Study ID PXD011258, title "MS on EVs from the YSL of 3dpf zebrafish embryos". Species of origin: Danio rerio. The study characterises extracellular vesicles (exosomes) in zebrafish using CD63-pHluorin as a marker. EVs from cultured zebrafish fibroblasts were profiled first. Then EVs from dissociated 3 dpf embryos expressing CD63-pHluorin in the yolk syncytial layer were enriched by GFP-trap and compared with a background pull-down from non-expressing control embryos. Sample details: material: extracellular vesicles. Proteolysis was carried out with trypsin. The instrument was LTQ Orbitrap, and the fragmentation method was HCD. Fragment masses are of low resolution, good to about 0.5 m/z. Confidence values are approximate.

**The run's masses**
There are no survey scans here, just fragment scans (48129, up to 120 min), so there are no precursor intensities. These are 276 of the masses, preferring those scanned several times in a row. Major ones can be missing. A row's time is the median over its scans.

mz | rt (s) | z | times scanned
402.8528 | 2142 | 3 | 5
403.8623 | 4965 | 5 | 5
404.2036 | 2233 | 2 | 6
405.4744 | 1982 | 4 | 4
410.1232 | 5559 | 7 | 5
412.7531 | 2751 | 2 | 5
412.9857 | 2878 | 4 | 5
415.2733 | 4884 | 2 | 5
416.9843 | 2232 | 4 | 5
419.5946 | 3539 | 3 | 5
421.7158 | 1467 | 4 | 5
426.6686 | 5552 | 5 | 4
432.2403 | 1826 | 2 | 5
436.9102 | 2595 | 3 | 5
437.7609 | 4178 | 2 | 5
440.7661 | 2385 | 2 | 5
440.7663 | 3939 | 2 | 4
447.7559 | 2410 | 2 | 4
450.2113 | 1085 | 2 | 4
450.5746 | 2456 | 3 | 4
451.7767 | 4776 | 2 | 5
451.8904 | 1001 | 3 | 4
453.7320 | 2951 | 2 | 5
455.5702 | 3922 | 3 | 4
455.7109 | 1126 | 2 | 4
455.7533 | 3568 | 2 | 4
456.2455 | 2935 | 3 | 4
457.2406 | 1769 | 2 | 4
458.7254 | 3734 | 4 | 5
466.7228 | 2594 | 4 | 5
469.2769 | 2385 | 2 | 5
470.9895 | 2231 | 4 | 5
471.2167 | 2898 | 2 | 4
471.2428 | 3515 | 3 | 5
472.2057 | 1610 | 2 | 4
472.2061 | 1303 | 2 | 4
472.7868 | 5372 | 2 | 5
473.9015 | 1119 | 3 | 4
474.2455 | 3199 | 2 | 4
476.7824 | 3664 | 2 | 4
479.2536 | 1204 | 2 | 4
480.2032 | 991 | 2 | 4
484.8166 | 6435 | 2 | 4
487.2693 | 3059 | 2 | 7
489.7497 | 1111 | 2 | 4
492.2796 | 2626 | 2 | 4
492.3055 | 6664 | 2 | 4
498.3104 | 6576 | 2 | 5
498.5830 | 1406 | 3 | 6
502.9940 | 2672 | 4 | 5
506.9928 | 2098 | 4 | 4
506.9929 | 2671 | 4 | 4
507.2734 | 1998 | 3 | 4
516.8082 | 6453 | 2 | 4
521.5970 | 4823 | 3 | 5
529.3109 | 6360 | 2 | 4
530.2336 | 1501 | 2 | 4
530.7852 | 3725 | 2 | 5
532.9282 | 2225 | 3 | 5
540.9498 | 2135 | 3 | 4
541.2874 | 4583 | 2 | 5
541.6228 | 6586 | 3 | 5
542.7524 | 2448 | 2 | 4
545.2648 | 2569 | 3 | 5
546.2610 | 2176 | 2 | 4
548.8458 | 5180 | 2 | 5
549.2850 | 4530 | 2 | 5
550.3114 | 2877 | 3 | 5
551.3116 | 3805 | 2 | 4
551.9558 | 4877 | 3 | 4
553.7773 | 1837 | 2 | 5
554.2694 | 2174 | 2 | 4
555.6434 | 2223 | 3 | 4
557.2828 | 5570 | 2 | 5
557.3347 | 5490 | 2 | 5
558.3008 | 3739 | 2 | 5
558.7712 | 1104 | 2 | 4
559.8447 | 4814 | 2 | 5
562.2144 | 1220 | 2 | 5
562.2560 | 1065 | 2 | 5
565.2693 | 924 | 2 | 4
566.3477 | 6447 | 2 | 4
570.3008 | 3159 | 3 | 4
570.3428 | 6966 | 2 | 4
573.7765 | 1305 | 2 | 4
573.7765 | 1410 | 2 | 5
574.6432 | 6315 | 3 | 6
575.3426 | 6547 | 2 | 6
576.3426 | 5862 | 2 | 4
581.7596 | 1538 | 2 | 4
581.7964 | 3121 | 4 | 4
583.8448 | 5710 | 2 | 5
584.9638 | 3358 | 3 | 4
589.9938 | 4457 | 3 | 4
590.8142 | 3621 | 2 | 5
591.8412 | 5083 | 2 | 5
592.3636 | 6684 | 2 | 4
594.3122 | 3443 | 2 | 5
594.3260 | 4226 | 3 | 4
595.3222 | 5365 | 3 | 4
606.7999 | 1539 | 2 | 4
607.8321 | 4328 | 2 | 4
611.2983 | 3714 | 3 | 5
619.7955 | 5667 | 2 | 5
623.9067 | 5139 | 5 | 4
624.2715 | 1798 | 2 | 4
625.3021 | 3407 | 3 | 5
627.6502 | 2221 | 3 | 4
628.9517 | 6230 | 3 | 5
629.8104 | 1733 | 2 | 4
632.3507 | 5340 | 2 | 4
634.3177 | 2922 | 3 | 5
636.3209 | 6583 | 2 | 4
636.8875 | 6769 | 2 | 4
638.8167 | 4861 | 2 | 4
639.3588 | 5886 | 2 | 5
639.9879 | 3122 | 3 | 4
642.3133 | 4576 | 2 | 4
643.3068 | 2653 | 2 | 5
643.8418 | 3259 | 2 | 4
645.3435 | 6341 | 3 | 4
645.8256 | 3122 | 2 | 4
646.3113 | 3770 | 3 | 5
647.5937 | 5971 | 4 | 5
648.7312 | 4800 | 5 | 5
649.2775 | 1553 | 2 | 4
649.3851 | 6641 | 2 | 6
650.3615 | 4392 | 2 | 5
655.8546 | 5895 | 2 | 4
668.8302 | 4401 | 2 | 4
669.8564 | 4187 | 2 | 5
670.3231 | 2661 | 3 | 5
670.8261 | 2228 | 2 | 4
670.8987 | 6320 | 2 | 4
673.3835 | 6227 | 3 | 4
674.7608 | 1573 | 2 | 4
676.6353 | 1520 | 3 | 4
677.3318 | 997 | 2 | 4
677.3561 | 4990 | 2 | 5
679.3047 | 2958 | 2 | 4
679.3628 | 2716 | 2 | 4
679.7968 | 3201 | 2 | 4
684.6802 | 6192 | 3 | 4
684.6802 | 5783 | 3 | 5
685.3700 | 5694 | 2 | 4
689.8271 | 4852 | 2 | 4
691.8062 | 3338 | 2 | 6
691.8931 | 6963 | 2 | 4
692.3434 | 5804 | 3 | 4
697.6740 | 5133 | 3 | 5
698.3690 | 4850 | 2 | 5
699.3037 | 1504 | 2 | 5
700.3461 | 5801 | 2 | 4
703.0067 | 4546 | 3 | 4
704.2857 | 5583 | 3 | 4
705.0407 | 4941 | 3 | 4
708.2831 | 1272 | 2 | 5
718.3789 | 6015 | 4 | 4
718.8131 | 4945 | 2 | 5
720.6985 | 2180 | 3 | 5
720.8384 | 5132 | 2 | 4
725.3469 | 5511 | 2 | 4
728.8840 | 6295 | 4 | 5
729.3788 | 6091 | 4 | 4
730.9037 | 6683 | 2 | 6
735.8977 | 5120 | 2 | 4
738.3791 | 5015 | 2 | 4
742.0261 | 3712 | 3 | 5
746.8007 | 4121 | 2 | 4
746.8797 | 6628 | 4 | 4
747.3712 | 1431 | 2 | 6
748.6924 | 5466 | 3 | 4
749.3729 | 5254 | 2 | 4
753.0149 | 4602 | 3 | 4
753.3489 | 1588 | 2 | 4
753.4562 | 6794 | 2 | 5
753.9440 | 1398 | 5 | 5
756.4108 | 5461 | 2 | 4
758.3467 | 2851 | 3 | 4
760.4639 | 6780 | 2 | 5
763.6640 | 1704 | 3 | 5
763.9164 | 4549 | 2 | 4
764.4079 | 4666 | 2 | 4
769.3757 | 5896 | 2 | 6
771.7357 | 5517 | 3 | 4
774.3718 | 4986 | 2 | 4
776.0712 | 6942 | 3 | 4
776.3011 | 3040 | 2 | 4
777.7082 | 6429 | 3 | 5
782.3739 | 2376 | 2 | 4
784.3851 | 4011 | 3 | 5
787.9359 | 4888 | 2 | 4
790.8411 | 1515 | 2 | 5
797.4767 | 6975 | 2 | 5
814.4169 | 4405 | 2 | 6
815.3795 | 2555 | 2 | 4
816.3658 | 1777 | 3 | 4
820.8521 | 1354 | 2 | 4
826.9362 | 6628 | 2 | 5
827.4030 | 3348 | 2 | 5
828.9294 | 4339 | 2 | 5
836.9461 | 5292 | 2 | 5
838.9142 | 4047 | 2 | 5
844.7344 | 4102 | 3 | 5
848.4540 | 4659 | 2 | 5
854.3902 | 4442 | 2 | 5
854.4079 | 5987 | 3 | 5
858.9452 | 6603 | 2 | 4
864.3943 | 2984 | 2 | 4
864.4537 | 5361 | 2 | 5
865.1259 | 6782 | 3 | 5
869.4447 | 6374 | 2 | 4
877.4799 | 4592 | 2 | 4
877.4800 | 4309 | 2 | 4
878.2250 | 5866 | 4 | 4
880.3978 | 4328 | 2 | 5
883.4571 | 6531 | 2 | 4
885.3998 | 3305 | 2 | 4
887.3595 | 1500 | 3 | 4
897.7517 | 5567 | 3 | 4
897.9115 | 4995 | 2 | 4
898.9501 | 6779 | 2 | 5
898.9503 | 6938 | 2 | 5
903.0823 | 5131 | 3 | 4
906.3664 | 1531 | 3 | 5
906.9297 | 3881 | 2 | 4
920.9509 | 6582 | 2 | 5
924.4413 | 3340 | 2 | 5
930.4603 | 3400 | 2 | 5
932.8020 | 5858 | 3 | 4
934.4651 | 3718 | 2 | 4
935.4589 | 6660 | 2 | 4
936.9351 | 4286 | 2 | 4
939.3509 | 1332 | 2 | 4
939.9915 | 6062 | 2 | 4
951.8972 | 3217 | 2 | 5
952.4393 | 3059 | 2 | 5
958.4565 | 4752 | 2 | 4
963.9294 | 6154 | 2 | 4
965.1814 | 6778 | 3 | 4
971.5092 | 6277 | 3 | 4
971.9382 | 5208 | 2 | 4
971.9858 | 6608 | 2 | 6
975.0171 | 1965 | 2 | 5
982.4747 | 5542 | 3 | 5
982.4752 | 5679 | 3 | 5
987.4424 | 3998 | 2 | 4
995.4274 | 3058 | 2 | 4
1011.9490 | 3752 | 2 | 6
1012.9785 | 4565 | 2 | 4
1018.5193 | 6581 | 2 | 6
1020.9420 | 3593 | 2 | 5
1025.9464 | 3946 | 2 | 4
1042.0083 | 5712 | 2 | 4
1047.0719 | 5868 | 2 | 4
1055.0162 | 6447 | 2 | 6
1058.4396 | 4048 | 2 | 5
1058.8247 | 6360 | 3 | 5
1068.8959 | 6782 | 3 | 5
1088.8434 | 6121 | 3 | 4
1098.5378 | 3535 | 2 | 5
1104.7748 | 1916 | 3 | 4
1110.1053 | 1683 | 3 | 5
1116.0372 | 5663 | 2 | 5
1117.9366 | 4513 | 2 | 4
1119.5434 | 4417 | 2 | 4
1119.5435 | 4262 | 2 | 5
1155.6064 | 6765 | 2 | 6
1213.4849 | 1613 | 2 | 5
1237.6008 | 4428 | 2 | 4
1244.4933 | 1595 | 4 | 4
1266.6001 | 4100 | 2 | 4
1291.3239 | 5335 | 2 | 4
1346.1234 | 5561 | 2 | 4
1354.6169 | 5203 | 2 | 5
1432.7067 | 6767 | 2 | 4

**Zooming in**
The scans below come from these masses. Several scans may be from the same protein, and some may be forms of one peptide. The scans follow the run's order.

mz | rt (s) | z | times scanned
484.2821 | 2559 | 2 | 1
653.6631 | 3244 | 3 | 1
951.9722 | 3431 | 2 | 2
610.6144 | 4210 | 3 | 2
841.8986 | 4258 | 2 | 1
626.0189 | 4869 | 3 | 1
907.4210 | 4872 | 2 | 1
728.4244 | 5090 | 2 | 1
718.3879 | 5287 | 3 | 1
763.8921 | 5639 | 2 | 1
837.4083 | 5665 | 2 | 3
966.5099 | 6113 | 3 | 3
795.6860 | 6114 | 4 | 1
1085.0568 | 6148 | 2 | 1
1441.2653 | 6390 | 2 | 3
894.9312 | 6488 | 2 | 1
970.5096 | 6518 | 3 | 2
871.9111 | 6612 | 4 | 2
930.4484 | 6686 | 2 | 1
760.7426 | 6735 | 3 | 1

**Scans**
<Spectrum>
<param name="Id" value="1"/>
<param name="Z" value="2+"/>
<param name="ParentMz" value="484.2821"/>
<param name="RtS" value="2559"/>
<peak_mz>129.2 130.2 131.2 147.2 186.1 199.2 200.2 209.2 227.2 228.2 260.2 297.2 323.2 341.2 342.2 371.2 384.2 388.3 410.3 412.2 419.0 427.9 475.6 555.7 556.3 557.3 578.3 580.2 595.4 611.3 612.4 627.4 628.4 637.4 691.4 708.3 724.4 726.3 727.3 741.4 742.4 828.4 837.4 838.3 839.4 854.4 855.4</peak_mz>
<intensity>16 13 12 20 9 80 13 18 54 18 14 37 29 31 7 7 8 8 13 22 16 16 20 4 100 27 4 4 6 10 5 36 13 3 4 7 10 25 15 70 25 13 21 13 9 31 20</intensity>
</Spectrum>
Rank 1: [+26.0157]-ISNAPAQIK (fair)
Ion assignments: y5 (556.3), a2 (199.2), y7 (741.4), b2 (227.2), y6 (627.4), b3 (341.2), b3-H2O (323.2), y5 isotope (557.3), y7 isotope (742.4), b4 (412.2), precursor-H2O 2+ (475.6), y1 (147.2), b2-H2O (209.2), y1-H2O (129.2), y2 (260.2), y8 (828.4), y6 isotope (628.4), y7-NH3 (724.4), y3 (388.3), a4 (384.2), b7 (708.3), b6 (580.2), b7-NH3 (691.4)

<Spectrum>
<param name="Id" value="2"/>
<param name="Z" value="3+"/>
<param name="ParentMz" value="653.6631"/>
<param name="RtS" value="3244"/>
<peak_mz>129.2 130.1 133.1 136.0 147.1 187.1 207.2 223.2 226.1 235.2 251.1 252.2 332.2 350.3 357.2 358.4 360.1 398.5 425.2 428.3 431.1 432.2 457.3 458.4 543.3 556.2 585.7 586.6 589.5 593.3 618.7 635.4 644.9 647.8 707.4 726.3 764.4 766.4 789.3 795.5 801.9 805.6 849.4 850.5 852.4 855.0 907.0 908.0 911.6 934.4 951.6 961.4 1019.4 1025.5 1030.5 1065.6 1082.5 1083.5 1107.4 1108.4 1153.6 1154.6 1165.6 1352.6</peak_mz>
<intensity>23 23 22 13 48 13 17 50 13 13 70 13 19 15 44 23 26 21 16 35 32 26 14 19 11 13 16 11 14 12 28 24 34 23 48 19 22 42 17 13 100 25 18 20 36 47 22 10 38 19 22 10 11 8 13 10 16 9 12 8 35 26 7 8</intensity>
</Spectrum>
Rank 1: HLVENNVAMVH[+57.0215]DDAPLK (tentative) / HLVENNVAMVHD[+57.0215]DAPLK (speculative)
Ion assignments, assuming the first: b14 2+ (801.9), b2 (251.1), a2 (223.2), y1 (147.1), b6 (707.4), y15 2+ (855.0), y3 (357.2), b13 2+ (766.4), y16 2+ (911.6), y7 (852.4), y10 (1153.6), y4 (428.3), y10 isotope (1154.6), y14 2+ (805.6), y1-NH3 (130.1), precursor-H2O 3+ (647.8), y1-H2O (129.2), y8 (951.6), b16 2+ (907.0), b15 2+ (850.5), b3-H2O (332.2), y8-NH3 (934.4), b7-NH3 (789.3), y9 (1082.5), b3 (350.3), b5 (593.3), y5 (543.3), y9 isotope (1083.5)

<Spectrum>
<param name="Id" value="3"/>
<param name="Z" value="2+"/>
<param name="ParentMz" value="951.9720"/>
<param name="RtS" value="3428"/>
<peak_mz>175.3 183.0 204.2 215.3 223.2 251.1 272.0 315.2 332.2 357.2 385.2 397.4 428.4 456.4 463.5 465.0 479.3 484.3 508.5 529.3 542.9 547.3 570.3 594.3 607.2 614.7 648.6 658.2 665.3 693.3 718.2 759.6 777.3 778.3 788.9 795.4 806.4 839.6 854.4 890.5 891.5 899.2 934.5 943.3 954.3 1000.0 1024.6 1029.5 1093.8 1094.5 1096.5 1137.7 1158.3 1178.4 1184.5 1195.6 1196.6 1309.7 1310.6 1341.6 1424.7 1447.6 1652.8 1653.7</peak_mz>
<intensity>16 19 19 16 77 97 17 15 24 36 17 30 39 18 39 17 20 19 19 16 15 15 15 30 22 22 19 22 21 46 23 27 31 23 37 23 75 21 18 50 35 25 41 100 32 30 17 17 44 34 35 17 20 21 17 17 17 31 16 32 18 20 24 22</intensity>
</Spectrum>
Rank 1: HLVEN[+0.9840]NVAMVHDDAPLK (good) / HLVENN[+0.9840]VAMVHDDAPLK (speculative)
Ion assignments, assuming the first: precursor-H2O 2+ (943.3), b2 (251.1), a2 (223.2), y4 (428.4), y3 (357.2), y10 (1096.5), y14 2+ (777.3), y12 (1309.7), b5 (594.3), b3-H2O (332.2), y15 (1652.8), y7 (795.4), y15 isotope (1653.7), y6 (658.2), b4 (479.3), y13 (1424.7), y11 (1195.6), y12 isotope (1310.6)

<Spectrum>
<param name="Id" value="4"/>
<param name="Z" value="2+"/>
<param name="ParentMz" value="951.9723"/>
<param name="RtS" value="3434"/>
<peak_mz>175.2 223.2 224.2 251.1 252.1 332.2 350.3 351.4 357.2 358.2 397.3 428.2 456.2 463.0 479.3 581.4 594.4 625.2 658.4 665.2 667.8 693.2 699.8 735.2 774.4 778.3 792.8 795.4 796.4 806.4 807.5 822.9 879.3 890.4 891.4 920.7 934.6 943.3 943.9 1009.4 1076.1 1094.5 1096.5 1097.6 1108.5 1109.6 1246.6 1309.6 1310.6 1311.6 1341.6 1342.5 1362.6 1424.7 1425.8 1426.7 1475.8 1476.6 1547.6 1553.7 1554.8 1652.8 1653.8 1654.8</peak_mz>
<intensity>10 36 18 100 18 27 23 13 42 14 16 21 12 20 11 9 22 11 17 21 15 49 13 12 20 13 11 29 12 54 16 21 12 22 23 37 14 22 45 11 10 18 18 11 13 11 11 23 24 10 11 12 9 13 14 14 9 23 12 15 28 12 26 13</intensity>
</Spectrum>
The same precursor as scan 3 and at about the same time. The peaks in common include that scan's y3, y4, y6, y7, y10, y12, y13 and y15.
Rank 1: HLVEN[+0.9840]NVAMVHDDAPLK (good)
Ion assignments: b2 (251.1), precursor-NH3 2+ (943.9), y3 (357.2), a2 (223.2), y7 (795.4), b3-H2O (332.2), y12 isotope (1310.6), y12 (1309.6), b3 (350.3), y4 (428.2), y10 (1096.5), y6 (658.4), y14 (1553.7), y3 isotope (358.2), y7-NH3 (778.3), b10 (1108.5), y13 (1424.7), y15 (1652.8), y7 isotope (796.4), b4 (479.3), y10 isotope (1097.6), b9 (1009.4), b10 isotope (1109.6)

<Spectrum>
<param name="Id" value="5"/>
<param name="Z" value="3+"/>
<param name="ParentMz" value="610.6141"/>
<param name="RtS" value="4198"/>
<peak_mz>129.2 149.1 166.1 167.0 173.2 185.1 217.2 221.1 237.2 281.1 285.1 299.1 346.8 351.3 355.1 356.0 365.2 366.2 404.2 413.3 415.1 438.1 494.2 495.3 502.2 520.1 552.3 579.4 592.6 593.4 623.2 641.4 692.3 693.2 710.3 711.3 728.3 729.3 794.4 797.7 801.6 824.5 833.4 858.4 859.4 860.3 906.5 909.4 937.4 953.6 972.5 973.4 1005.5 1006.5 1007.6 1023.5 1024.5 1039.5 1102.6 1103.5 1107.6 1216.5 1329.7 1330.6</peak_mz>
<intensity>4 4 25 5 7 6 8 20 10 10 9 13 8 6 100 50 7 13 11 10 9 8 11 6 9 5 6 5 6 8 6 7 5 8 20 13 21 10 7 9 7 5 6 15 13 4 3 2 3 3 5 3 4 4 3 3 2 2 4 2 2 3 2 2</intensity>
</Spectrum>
Rank 1: EVHQFSPFNEIHGAAM[+15.9949] (firm)
Ion assignments: y1 (166.1), b6 (728.3), b6-H2O (710.3), y8 (858.4), b3 (366.2), b7-H2O 2+ (404.2), b4 (494.2), b6 isotope (729.3), b7 2+ (413.3), y2 (237.2), b14 2+ (797.7), y5 (502.2), y14 2+ (801.6), y4 (365.2), b5 (641.4), b5-H2O (623.2), b8 (972.5), y10 (1102.6), y9 (1005.5), b8 isotope (973.4), y10 isotope (1103.5)

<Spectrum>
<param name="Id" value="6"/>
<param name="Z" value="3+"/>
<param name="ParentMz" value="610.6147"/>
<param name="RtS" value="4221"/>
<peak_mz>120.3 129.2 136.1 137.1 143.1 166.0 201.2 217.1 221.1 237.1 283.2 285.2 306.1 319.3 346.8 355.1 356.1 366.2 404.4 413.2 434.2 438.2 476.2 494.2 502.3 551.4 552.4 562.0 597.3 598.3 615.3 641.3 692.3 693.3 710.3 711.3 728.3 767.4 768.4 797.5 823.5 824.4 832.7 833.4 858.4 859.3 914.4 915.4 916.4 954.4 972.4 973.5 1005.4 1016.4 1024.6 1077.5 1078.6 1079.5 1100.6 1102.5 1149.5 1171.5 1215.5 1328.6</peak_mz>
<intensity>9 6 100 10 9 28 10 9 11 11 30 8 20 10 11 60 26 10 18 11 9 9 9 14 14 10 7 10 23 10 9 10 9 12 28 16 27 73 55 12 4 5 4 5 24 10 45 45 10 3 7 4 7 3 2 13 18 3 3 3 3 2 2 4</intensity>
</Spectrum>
The same precursor as scan 5 and at about the same time. Recurring here: scan 5's b8, b14 2+, y1, y2, y5, y8, y9 and y10.
Rank 1: EVHQFSPFNEIHGAAM[+15.9949] (firm)
Ion assignments: y1 (166.0), b6-H2O (710.3), b6 (728.3), y8 (858.4), y6-H2O (597.3), y5 (502.3), b4 (494.2), b14 2+ (797.5), b7 2+ (413.2), y2 (237.1), y6-H2O isotope (598.3), b5 (641.3), b3 (366.2), y8 isotope (859.3), b4-H2O (476.2), y6 (615.3), y9 (1005.4), b8 (972.4), b8 isotope (973.5), b11 (1328.6), y10 (1102.5), b8-H2O (954.4), y11-H2O (1171.5), b10 (1215.5)

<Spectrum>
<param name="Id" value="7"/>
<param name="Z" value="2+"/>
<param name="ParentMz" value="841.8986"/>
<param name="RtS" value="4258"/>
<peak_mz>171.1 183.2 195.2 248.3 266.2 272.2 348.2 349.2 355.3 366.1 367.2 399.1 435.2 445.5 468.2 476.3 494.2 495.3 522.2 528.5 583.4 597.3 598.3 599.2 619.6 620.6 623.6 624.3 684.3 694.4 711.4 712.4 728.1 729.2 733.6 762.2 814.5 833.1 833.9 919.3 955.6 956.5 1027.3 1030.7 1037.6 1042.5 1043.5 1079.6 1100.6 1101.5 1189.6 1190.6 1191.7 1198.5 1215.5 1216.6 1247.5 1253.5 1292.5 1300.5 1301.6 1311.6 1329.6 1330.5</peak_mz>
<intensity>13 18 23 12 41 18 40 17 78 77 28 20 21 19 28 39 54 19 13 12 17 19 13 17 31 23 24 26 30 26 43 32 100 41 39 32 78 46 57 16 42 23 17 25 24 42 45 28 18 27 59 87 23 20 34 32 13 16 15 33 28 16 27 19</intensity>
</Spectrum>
Compared with scan 5, the neutral mass is about 147.04 Da lighter. Shared peaks include scan 5's b3 and b4. Moved by the same mass: that scan's y5 to 355.3 (y4 here), y8 to 711.4 (y7 here), y10 to 955.6 (y9 here).
Rank 1: EVHQFSPFNEIHGAA (firm)
Ion assignments: y13 2+ or b6 (728.1), y4 (355.3), b3 (366.1), y11 (1189.6), precursor-NH3 2+ (833.9), b4 (494.2), precursor-H2O 2+ (833.1), y7 (711.4), y9 (955.6), y10 (1042.5), b3-H2O (348.2), b4-H2O (476.3), b12 2+ (733.6), b10 (1215.5), b10 isotope (1216.6), y5 (468.2), b3 isotope (367.2), y7-NH3 (694.4), b5-NH3 (624.3), y9 isotope (956.5), b10-NH3 (1198.5), y6 (597.3), b4 isotope (495.3), b11-NH3 (1311.6)

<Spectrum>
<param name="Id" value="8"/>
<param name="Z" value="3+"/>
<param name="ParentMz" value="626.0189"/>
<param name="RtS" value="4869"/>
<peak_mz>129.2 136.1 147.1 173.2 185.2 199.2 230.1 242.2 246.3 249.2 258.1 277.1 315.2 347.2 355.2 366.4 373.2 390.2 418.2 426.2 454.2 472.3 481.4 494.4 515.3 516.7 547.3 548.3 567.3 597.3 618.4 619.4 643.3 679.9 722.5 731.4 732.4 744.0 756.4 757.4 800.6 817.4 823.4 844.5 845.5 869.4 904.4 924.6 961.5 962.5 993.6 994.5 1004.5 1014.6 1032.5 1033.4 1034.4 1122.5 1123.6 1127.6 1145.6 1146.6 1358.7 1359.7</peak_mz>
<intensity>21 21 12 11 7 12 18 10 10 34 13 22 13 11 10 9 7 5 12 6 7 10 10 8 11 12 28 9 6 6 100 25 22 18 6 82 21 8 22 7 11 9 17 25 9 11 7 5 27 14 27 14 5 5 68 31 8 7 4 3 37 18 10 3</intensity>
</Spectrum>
Rank 1: YIIKPSDSGALIAEATVK (firm)
Ion assignments: y6 (618.4), y7 (731.4), b10 (1032.5), b11 (1145.6), a2 (249.2), b10 isotope (1033.4), y5 (547.3), b9 (961.5), y6 isotope (619.4), y8 (844.5), b15-H2O 2+ (756.4), b2 (277.1), y7 isotope (732.4), y1-H2O (129.2), Y immonium (136.1), y14 2+ (679.9), b11 isotope (1146.6), b9 isotope (962.5), b10 2+ (516.7), y1 (147.1), y4 (418.2), y3 (347.2), y16 2+ (800.6), b9 2+ (481.4), y14 (1358.7), y2 (246.3), b9-H2O 2+ (472.3), b7 (817.4), y7 2+ (366.4), y5 isotope (548.3), y8 isotope (845.5), y15 2+ (744.0), b8 (904.4), b3-NH3 (373.2), b5-H2O (597.3), b3 (390.2), a10 (1004.5), b10-H2O (1014.6), y14 isotope (1359.7), b11-H2O (1127.6)

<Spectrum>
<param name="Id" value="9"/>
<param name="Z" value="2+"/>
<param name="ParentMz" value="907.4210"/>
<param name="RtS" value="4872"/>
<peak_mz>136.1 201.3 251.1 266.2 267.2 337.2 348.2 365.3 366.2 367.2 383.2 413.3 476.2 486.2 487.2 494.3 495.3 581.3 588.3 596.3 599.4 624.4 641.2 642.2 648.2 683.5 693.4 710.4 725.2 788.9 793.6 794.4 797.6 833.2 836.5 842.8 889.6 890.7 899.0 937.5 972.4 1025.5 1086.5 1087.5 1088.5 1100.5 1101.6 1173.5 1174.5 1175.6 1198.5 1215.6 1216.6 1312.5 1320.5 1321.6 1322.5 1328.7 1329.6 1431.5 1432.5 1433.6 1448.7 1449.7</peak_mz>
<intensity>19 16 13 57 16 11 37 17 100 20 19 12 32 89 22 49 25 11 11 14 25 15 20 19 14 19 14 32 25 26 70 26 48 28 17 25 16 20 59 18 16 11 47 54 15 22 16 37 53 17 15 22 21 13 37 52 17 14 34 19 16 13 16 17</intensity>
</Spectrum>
Relative to scan 5, this peptide measures about 15.99 Da lighter. Shared peaks include scan 5's b3, b4, b5, b8 and b14 2+. Moved by the same mass, divided by the ion's charge: that scan's y5 to 486.2, y10 to 1086.5, y14 2+ to 793.6.
Rank 1: EVHQFSPFNEIHGAAM (firm)
Ion assignments: b3 (366.2), y5 (486.2), y14 2+ (793.6), b4 (494.3), b14 2+ (797.6), y10 (1086.5), y11 (1173.5), y12 (1320.5), b3-H2O (348.2), b6-H2O (710.4), b4-H2O (476.2), y15 2+ (842.8), y6 (599.4), y5 isotope (487.2), b10 (1215.6), b10 isotope (1216.6), b3 isotope (367.2), b5 (641.2), y13 isotope (1449.7), a2 (201.3), y13 (1448.7), b8 (972.4), b5-NH3 (624.4), b10-NH3 (1198.5), b11 (1328.7), y6-H2O (581.3)

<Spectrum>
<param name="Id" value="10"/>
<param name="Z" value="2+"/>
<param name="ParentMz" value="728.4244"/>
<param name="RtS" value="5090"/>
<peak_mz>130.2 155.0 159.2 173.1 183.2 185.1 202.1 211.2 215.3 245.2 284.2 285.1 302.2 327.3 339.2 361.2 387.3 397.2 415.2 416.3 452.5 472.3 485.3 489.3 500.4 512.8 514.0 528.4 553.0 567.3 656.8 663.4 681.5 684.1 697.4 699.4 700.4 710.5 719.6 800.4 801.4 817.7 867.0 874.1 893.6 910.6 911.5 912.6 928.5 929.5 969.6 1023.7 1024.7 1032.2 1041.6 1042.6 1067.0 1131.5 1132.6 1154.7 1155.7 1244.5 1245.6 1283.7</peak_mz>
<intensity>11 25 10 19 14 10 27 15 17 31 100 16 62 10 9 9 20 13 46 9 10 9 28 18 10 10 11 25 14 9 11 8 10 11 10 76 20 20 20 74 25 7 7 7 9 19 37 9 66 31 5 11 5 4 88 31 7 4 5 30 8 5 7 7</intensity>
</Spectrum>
Rank 1: ATEILQTPIQLTK (firm)
Ion assignments: b3-H2O (284.2), y9 (1041.6), y6 (699.4), y7 (800.4), y8 (928.5), b3 (302.2), b4 (415.2), y8-NH3 (911.5), y9 isotope (1042.6), y8 isotope (929.5), y10 (1154.7), b2-H2O (155.0), y7 isotope (801.4), b5 (528.4), precursor-H2O 2+ (719.6), y6 isotope (700.4), a4 (387.3), b2 (173.1), y8-H2O (910.6), y4 (489.3), b4-H2O (397.2), y9-H2O (1023.7), y6-H2O (681.5), a5 (500.4), y3 (361.2), y8-NH3 isotope (912.6), y4-NH3 (472.3), b4 isotope (416.3), y10 isotope (1155.7), y11 (1283.7), y9-H2O isotope (1024.7)

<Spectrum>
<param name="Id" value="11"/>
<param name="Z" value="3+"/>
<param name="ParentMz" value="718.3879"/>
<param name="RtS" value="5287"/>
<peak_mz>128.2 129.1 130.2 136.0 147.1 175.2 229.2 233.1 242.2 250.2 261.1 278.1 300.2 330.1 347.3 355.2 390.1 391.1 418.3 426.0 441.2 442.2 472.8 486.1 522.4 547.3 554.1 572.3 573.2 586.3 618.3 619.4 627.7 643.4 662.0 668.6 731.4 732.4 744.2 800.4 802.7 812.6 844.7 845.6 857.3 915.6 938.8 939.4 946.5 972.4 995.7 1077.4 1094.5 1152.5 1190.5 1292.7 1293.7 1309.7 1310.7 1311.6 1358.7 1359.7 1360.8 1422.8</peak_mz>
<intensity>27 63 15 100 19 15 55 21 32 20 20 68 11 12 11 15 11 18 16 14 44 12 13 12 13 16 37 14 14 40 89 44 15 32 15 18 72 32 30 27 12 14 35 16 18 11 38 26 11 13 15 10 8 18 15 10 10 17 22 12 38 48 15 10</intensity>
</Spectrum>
Against scan 8, the neutral mass is about 277.11 Da heavier. The peaks in common include scan 8's y4, y5, y6, y7, y8, y14, y15 2+ and y16 2+. Shifted by that mass: that scan's b2 to 554.1 (b4 here), b7 to 1094.5 (b9 here), b10 to 1309.7 (b12 here), b11 to 1422.8 (b13 here).
Rank 1: YNYIIKPSDSGALIAEATVK (firm)
Ion assignments: Y immonium (136.0), y6 (618.3), y7 (731.4), b2 (278.1), y1-H2O (129.1), y2-NH3 (229.2), y6 isotope (619.4), b3 (441.2), y14 (1358.7), y18 2+ (938.8), b4 (554.1), y8 (844.7), y7 isotope (732.4), y15 2+ (744.2), y16 2+ (800.4), b2-NH3 (261.1), a2 (250.2), y1 (147.1), y17 2+ (857.3), b12 (1309.7), y8 isotope (845.6), y4 (418.3), y5 (547.3), y19 2+ (995.7), y10 (972.4), b3 isotope (442.2), y3-NH3 (330.1), y3 (347.3), y9 (915.6), b9-NH3 (1077.4), b13 (1422.8), b9 (1094.5)

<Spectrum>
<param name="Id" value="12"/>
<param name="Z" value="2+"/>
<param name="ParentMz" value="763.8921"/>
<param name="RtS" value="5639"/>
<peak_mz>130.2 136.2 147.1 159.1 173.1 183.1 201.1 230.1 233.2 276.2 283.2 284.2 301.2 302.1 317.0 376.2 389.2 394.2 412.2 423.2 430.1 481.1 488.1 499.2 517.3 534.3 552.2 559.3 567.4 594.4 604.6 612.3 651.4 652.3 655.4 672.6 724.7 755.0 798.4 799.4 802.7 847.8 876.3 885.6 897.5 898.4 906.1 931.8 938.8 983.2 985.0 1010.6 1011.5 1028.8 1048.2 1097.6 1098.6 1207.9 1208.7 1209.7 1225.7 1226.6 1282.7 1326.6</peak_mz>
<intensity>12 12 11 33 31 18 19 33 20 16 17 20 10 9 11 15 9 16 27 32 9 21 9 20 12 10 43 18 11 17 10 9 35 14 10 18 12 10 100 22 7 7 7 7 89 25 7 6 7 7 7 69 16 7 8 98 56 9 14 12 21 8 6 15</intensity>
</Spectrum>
Rank 1: EATQSLVFVEFEK (firm)
Ion assignments: y6 (798.4), y9 (1097.6), y7 (897.5), y8 (1010.6), y9 isotope (1098.6), y4 (552.2), y5 (651.4), y3 (423.2), a2 (173.1), b4-H2O (412.2), y7 isotope (898.4), y6 isotope (799.4), y10 (1225.7), b3-H2O (284.2), b5-H2O (499.2), b2 (201.1), b2-H2O (183.1), y8 isotope (1011.5), y2 (276.2), y11 (1326.6), y5 isotope (652.3), y10-NH3 (1208.7), b5 (517.3), y10-NH3 isotope (1209.7), y1 (147.1), precursor-H2O 2+ (755.0), y4-H2O (534.3), b3 (302.1), b4 (430.1), b6-H2O (612.3), y10 isotope (1226.6), b8 (876.3)

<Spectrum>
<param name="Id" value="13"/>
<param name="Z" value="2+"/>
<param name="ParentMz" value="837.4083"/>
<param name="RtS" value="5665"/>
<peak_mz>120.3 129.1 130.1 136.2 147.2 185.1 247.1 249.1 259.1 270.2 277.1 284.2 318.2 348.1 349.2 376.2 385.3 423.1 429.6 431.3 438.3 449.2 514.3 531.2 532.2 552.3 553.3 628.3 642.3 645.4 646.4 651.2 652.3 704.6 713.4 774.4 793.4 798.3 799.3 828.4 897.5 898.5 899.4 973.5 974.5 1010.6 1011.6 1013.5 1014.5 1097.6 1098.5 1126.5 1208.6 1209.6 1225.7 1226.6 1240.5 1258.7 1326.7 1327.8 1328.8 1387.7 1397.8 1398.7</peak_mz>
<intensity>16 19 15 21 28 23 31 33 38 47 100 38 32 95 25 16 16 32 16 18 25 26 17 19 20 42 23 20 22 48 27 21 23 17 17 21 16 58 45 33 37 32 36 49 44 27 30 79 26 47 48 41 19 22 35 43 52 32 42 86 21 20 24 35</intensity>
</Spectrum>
Compared with scan 12, this peptide measures about 147.03 Da heavier. Shared peaks include that scan's y3, y4, y6, y7, y8, y9, y10 and y11. Moved by the same mass: that scan's b2 to 348.1 (b3 here), b3 to 449.2 (b4 here).
Rank 1: M[+15.9949]EATQSLVFVEFEK (firm)
Ion assignments: b2 (277.1), b3 (348.1), y6 (798.3), y9 (1097.6), y4 (552.3), y11 (1326.7), b2-H2O (259.1), y7 (897.5), y10 (1225.7), b12 (1398.7), precursor-H2O 2+ (828.4), a2 (249.1), y3 (423.1), y1 (147.2), y8 (1010.6), b4 (449.2), y12 (1397.8), y1-H2O (129.1), y10-NH3 (1208.6), b4-H2O (431.3)

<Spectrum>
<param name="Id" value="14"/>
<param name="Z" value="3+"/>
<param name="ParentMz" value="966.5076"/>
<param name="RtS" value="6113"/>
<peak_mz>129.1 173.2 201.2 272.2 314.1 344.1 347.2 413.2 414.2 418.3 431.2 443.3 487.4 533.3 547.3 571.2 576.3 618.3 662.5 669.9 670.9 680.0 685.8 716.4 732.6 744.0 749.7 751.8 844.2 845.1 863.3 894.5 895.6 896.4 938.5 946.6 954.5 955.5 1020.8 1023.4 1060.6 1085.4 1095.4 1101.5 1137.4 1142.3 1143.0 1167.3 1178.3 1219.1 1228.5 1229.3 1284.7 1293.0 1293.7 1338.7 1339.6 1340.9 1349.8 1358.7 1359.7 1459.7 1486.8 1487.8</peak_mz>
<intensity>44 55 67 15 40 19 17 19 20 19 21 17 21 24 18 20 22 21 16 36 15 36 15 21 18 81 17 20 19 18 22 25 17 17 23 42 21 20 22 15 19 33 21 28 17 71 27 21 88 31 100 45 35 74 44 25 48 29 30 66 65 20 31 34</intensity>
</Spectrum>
Rank 1: unidentified

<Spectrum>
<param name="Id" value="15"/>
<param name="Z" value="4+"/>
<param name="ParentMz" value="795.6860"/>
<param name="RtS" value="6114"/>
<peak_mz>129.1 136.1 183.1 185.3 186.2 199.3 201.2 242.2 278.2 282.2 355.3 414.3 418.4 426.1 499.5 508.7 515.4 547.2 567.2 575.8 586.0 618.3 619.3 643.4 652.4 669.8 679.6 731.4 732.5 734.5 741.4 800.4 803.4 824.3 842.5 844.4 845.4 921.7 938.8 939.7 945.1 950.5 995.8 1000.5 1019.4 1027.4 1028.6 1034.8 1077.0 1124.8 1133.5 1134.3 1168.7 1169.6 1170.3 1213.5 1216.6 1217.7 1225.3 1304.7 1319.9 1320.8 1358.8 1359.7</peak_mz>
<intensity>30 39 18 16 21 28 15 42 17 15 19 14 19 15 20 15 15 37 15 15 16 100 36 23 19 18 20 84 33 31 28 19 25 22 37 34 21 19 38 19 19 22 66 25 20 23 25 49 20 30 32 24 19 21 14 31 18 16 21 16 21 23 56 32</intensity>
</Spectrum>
Rank 1: IK[+57.0215]SLIETANYNYIIKPSDSGALIAEATVK (speculative) / IKSLIE[+57.0215]TANYNYIIKPSDSGALIAEATVK (speculative)
Ion assignments, assuming the first: y6 (618.3), y7 (731.4), y19 2+ (995.8), y14 (1358.8), Y immonium (136.1), y18 2+ (938.8), y5 (547.2), b7 (842.5), y6 isotope (619.3), y8 (844.4), y7 isotope (732.5), y14 isotope (1359.7), b20 2+ (1133.5), b12 2+ (734.5), y1-H2O (129.1), b6 (741.4), y8 isotope (845.4), b22 2+ (1225.3), y22 2+ (1169.6), y20 2+ (1077.0), b4 (499.5), b25 3+ (921.7), y4 (418.4), b21 2+ (1168.7), y16 2+ (800.4), b11 (1304.7), b2-NH3 (282.2)

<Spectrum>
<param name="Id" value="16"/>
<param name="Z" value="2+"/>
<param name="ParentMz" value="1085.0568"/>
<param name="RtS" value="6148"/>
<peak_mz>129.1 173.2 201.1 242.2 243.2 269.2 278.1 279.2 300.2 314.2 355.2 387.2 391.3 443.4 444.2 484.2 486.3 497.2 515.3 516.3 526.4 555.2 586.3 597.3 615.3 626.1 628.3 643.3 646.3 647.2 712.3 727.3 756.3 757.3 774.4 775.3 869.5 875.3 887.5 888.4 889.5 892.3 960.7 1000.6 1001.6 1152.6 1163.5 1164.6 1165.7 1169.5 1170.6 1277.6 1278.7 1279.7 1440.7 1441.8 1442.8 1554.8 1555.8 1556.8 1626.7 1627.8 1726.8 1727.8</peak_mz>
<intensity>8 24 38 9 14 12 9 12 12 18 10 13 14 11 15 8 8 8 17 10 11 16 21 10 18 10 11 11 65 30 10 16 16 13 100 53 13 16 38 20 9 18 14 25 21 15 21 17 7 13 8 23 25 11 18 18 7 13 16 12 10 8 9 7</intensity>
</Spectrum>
Rank 1: SLIETANYNYIIKPSDSGAL (firm)
Ion assignments: y8 (774.4), y7 (646.3), y8 isotope (775.3), b2 (201.1), y9 (887.5), y7 isotope (647.2), y10 (1000.6), a2 (173.2), y12 (1277.6), y11 (1163.5), y9 isotope (888.4), b6 (615.3), y13 isotope (1441.8), b3 (314.2), b8 (892.3), y13 (1440.7), y11 isotope (1164.6), y8-H2O (756.3), b8-NH3 (875.3), y14 isotope (1555.8), y5-H2O (444.2), b10 (1169.5), y14 (1554.8), y9-H2O (869.5), b5-H2O (526.4), b4 (443.4), y7-H2O (628.3), b7-NH3 (712.3), b6-H2O (597.3), y16 (1726.8), y3-H2O (242.2), b10 isotope (1170.6), y16 isotope (1727.8)

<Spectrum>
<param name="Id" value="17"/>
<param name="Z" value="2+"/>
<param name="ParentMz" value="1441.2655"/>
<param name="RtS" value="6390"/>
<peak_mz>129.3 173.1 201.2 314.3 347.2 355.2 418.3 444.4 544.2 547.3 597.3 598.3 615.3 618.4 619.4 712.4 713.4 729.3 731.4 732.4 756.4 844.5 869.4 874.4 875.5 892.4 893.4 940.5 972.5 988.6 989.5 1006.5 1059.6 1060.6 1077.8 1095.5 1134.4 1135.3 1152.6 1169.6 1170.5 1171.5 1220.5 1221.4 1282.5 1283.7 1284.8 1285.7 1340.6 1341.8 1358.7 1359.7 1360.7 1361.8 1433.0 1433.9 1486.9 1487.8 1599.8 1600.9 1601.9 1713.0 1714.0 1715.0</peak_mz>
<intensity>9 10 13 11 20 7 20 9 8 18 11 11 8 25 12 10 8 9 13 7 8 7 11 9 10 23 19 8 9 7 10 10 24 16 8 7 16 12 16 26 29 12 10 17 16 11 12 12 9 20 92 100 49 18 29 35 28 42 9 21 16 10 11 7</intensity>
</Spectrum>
Relative to scan 16, the neutral mass is about 712.42 Da heavier. Recurring here: that scan's b2, b3, b6, b8 and b10. Moved by the same mass: that scan's y7 to 1358.7 (y14 here), y8 to 1486.9 (y15 here), y9 to 1599.8 (y16 here), y10 to 1713.0 (y17 here).
Rank 1: SLIETANYNYIIKPSDSGALIAEATVK (firm)
Ion assignments: y14 (1358.7), y15 (1486.9), b10 (1169.6), y6 (618.4), y11 (1059.6), b8 (892.4), y4 (418.3), y3 (347.2), y5 (547.3), b11 (1282.5), b10-NH3 (1152.6), y11 isotope (1060.6), y21 2+ (1134.4), y7 (731.4), b2 (201.2), y24 2+ (1284.8), y6 isotope (619.4), b11 isotope (1283.7), b3 (314.3), b6-NH3 (598.3), y17 isotope (1714.0), b6-H2O (597.3), b8-NH3 (875.5), b7-NH3 (712.4), y17 (1713.0), a2 (173.1), b9 (1006.5), b9-NH3 (989.5), b7 (729.3), y16 (1599.8), y10 (972.5), b8-H2O (874.4), b6 (615.3), b5 (544.2), y8 (844.5), b9-H2O (988.6), y7 isotope (732.4)

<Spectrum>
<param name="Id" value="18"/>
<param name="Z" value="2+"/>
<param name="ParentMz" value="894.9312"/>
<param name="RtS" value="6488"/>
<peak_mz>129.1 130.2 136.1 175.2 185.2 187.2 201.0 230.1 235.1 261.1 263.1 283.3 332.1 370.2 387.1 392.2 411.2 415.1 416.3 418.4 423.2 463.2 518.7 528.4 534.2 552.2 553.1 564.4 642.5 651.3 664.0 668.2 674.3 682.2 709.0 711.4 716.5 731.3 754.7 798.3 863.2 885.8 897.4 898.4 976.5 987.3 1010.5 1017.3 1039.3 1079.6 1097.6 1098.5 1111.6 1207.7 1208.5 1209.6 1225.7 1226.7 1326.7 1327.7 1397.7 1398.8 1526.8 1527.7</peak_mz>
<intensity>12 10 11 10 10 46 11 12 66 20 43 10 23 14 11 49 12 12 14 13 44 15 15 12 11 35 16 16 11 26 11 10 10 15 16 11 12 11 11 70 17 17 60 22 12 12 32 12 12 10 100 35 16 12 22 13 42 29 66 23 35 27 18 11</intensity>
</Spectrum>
Compared with scan 12, the neutral mass is about 262.08 Da heavier. The peaks in common include that scan's y4, y5, y6, y7, y8, y9, y10 and y11. Shifted by that mass: scan 12's b2 to 463.2 (b4 here).
Rank 1: MMEATQSLVFVEFEK (firm)
Ion assignments: y9 (1097.6), y6 (798.3), a2 (235.1), y11 (1326.7), y7 (897.4), b3 (392.2), y3 (423.2), b2 (263.1), y10 (1225.7), y9 isotope (1098.5), y4 (552.2), y12 (1397.7), y8 (1010.5), y10 isotope (1226.7), y12 isotope (1398.8), y5 (651.3), y11 isotope (1327.7), y10-NH3 (1208.5), y7 isotope (898.4), y13 (1526.8), precursor-H2O 2+ (885.8), y4 isotope (553.1), b4 (463.2), y10-NH3 isotope (1209.6), y1-H2O (129.1), y10-H2O (1207.7), y4-H2O (534.2), y13 isotope (1527.7), y11 2+ (664.0), y9-H2O (1079.6), b6-H2O (674.3)

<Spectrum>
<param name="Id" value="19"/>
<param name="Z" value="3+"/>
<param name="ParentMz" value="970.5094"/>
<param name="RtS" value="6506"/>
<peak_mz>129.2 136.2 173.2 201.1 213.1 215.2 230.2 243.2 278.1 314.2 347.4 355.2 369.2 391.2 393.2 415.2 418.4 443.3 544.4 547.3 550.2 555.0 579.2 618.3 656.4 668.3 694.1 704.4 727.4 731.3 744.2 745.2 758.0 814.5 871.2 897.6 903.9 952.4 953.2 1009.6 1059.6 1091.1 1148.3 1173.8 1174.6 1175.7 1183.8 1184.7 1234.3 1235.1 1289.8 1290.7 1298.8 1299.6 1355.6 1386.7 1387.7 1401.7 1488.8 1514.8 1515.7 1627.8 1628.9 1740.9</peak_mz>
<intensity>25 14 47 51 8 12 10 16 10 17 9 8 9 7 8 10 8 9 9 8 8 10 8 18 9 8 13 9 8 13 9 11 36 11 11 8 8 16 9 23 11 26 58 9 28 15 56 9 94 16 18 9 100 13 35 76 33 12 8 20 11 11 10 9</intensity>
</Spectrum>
Against scan 17, this peptide measures about 27.99 Da heavier. The peaks in common include scan 17's b2, b3, b5, y4, y5, y6, y7 and y11. Shifted by that mass, divided by the ion's charge: that scan's y14 to 1386.7, y15 to 1514.8, y16 to 1627.8, y17 to 1740.9, y21 2+ to 1148.3.
Rank 1: SLIETANYNYIIKPS[+27.9949]DSGALIAEATVK (good)
Ion assignments: y24 2+ (1298.8), y23 2+ (1234.3), y14 (1386.7), y21 2+ (1148.3), y22 2+ (1183.8), b2 (201.1), a2 (173.2), y15 2+ (758.0), y25 2+ (1355.6), y14 isotope (1387.7), y12 (1174.6), y20 2+ (1091.1), y1-H2O (129.2), y19 2+ (1009.6), y15 (1514.8), y24-H2O 2+ or y13 (1289.8), y6 (618.3), b3 (314.2), y18 2+ (952.4), y12 isotope (1175.7), Y immonium (136.2), y14 2+ (694.1), y7 (731.3), y17 2+ (871.2), y16 (1627.8), y15 isotope (1515.7), y16 2+ (814.5), y11 (1059.6), y16 isotope (1628.9), a4 (415.2), y17 (1740.9), b4 (443.3), b5 (544.4), y4 (418.4), y9-H2O (897.6), y5 (547.3), y25 3+ (903.9)

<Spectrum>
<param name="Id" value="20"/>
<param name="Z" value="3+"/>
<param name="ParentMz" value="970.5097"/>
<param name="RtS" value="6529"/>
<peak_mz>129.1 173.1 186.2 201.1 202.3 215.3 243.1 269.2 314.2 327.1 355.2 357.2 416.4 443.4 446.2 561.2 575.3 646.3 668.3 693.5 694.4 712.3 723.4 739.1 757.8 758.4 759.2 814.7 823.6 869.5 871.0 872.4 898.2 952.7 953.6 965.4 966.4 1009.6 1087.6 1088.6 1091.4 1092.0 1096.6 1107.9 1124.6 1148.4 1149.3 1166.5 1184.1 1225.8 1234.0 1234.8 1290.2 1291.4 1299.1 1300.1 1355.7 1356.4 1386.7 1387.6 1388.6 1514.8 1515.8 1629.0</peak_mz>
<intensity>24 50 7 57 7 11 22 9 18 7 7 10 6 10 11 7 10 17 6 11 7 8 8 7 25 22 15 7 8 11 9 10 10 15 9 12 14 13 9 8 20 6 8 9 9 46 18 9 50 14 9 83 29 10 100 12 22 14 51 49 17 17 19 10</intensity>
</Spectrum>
The same precursor as scan 19 and at about the same time. A modification may sit on another residue here, which would move the fragments between the two sites. The peaks in common include that scan's y18 2+, y19 2+, y20 2+, y21 2+, y22 2+, y23 2+, y24 2+ and y25 2+.
Rank 1: SLIETANYNYIIKPSDSGALIAEAT[+27.9949]VK (good)
Ion assignments: y24 2+ (1299.1), b2 (201.1), y14 (1386.7), a2 (173.1), y22 2+ (1184.1), y14 isotope (1387.6), y21 2+ (1148.4), y15 2+ (757.8), y1-H2O (129.1), y25 2+ (1355.7), y20 2+ (1091.4), y15 isotope (1515.8), b3 (314.2), y15 (1514.8), y6 (646.3), y18 2+ (952.7), y19 2+ (1009.6), y4 (446.2), y5 (575.3), y3-H2O (357.2), y8 (872.4), b4 (443.4), y11 (1087.6), y17 2+ (871.0), y23 2+ (1234.0), b7-NH3 (712.3), y16 2+ (814.7)

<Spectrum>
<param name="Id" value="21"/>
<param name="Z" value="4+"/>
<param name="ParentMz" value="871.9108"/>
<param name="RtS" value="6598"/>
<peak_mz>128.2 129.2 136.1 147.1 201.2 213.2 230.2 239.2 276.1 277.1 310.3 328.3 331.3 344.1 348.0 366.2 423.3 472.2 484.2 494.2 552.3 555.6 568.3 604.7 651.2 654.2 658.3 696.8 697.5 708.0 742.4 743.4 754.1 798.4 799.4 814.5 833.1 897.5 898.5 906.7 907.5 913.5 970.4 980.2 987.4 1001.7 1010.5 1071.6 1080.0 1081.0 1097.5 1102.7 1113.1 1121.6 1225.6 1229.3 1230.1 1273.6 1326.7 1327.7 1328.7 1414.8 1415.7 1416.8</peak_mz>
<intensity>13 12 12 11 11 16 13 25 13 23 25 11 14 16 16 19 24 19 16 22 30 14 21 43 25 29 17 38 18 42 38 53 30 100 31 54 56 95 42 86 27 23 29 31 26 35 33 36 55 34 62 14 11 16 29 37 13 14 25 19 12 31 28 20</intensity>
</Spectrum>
Compared with scan 13, this peptide measures about 1810.81 Da heavier. Shared peaks include that scan's y3, y4, y6, y7, y8, y9, y10 and y11.
Rank 1: EVHQFSPFNEIHGAAM[+15.9949]M[+15.9949]EATQSLVFVEFEK (firm)
Ion assignments: y6 (798.4), y7 (897.5), b16 2+ (906.7), y9 (1097.5), b15 2+ (833.1), b19 2+ (1080.0), b16 3+ (604.7), y7 isotope (898.5), b18 3+ (696.8), y8 (1010.5), y6 isotope (799.4), b17 2+ (980.2), b20 3+ (754.1), y4 (552.3), y10 (1225.6), y5 (651.2), y11 (1326.7), y3 (423.3), b4 (494.2), y11 isotope (1327.7), b3 (366.2), b20-H2O 2+ (1121.6), y2 (276.1), y1 (147.1), a2 (201.2)

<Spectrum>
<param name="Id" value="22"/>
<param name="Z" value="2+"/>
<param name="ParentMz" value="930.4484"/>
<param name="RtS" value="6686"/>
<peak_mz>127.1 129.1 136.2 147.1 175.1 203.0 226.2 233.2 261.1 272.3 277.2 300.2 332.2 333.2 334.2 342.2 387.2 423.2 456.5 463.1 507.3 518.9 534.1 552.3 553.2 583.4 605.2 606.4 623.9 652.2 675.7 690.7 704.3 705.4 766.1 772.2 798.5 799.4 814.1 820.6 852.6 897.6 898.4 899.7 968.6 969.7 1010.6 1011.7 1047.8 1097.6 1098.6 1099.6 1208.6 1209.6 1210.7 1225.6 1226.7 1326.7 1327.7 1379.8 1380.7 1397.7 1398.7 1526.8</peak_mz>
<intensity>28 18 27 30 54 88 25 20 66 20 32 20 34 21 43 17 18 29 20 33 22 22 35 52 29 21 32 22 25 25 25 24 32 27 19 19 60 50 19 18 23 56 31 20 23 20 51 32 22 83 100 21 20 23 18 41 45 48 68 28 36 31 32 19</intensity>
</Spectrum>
Relative to scan 18, the neutral mass is about 71.03 Da heavier. Shared peaks include scan 18's y6, y7, y8, y9, y10, y11, y12 and y13. Moved by the same mass: that scan's b2 to 334.2 (b3 here), b3 to 463.1 (b4 here), b4 to 534.1 (b5 here).
Rank 1: AMMEATQSLVFVEFEK (firm)
Ion assignments: b2 (203.0), y9 (1097.6), y6 (798.5), y7 (897.6), a2 (175.1), y4 (552.3), y8 (1010.6), y11 (1326.7), b3 (334.2), y10 (1225.6), b5 (534.1), b4 (463.1), y12 isotope (1398.7), y8 isotope (1011.7), y7 isotope (898.4), y12 (1397.7), y1 (147.1), y3 (423.2), y12-H2O (1379.8), b11 (1209.6), y10-NH3 (1208.6), y13 (1526.8), y14-H2O 2+ (820.6), b11 isotope (1210.7), y1-H2O (129.1)

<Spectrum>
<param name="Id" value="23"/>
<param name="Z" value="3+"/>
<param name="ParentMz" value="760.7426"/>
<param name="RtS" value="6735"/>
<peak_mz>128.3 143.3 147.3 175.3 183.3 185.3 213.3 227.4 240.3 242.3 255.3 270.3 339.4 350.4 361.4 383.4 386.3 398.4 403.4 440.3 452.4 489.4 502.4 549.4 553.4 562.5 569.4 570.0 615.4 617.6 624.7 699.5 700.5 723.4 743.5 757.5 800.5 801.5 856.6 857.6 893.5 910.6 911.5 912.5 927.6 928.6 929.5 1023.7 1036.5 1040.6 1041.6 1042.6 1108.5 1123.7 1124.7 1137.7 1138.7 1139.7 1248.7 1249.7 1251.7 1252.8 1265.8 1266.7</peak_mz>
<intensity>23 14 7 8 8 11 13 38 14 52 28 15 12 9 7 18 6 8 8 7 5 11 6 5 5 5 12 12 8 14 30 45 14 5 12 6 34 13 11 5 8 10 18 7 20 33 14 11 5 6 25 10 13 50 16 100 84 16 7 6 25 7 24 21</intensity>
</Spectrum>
Against scan 10, the neutral mass is about 824.37 Da heavier. The peaks in common include scan 10's y3, y4, y6, y7, y8 and y9.
Rank 1: GSLQYEFATEILQTPIQLTK (firm)
Ion assignments: y6 (699.5), y7 (800.5), y8 (928.6), y9 (1041.6), y11-H2O (1265.8), y11-H2O isotope (1266.7), y8-NH3 (911.5), y6 isotope (700.5), y8 isotope (929.5), b3-H2O (240.3), b10-H2O (1108.5), y7 isotope (801.5), y9-H2O (1023.7), y4 (489.4), y9 isotope (1042.6), y8-H2O (910.6), y6 2+ (350.4), y3 (361.4), y8-NH3 isotope (912.5), y1 (147.3), b4 (386.3), b5 (549.4)

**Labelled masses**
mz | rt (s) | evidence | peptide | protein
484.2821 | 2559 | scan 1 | [+26.0157]-ISNAPAQIK (uncertain) | vtg2, if the peptide is right
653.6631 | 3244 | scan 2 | HLVENNVAMVH[+57.0215]DDAPLK (only a guess) | vtg2, if the peptide is right
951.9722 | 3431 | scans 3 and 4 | HLVEN[+0.9840]NVAMVHDDAPLK | vtg2
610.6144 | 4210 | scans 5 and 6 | EVHQFSPFNEIHGAAM[+15.9949] | vtg2
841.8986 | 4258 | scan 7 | EVHQFSPFNEIHGAA | vtg2
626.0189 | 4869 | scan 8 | YIIKPSDSGALIAEATVK | vtg2
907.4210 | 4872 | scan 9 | EVHQFSPFNEIHGAAM | vtg2
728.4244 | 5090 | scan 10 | ATEILQTPIQLTK | vtg2
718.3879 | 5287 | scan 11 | YNYIIKPSDSGALIAEATVK | vtg2
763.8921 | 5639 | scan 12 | EATQSLVFVEFEK | vtg2
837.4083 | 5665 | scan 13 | M[+15.9949]EATQSLVFVEFEK | vtg2
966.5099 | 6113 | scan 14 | unknown | -
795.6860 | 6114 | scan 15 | IK[+57.0215]SLIETANYNYIIKPSDSGALIAEATVK (only a guess) | vtg2, if the peptide is right
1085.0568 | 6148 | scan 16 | SLIETANYNYIIKPSDSGAL | vtg2
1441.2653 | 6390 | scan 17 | SLIETANYNYIIKPSDSGALIAEATVK | vtg2
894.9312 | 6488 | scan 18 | MMEATQSLVFVEFEK | vtg2
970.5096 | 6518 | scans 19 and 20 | SLIETANYNYIIKPSDSGALIAEAT[+27.9949]VK | vtg2
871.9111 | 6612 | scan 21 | EVHQFSPFNEIHGAAM[+15.9949]M[+15.9949]EATQSLVFVEFEK | vtg2
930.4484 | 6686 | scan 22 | AMMEATQSLVFVEFEK | vtg2
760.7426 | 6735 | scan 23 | GSLQYEFATEILQTPIQLTK | vtg2

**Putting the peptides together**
- Scans 3, 4, 5, 6, 7, 8, 9, 10, 11, 12, 13, 16, 17, 18, 19, 20, 21, 22 and 23: 14 peptides of Vitellogenin 2 (vtg2, Q1MTC4). These scans cover residues 213-269, 283-302 and 316-332 of its 1631 residues. Scans 1, 2 and 15 may belong here too.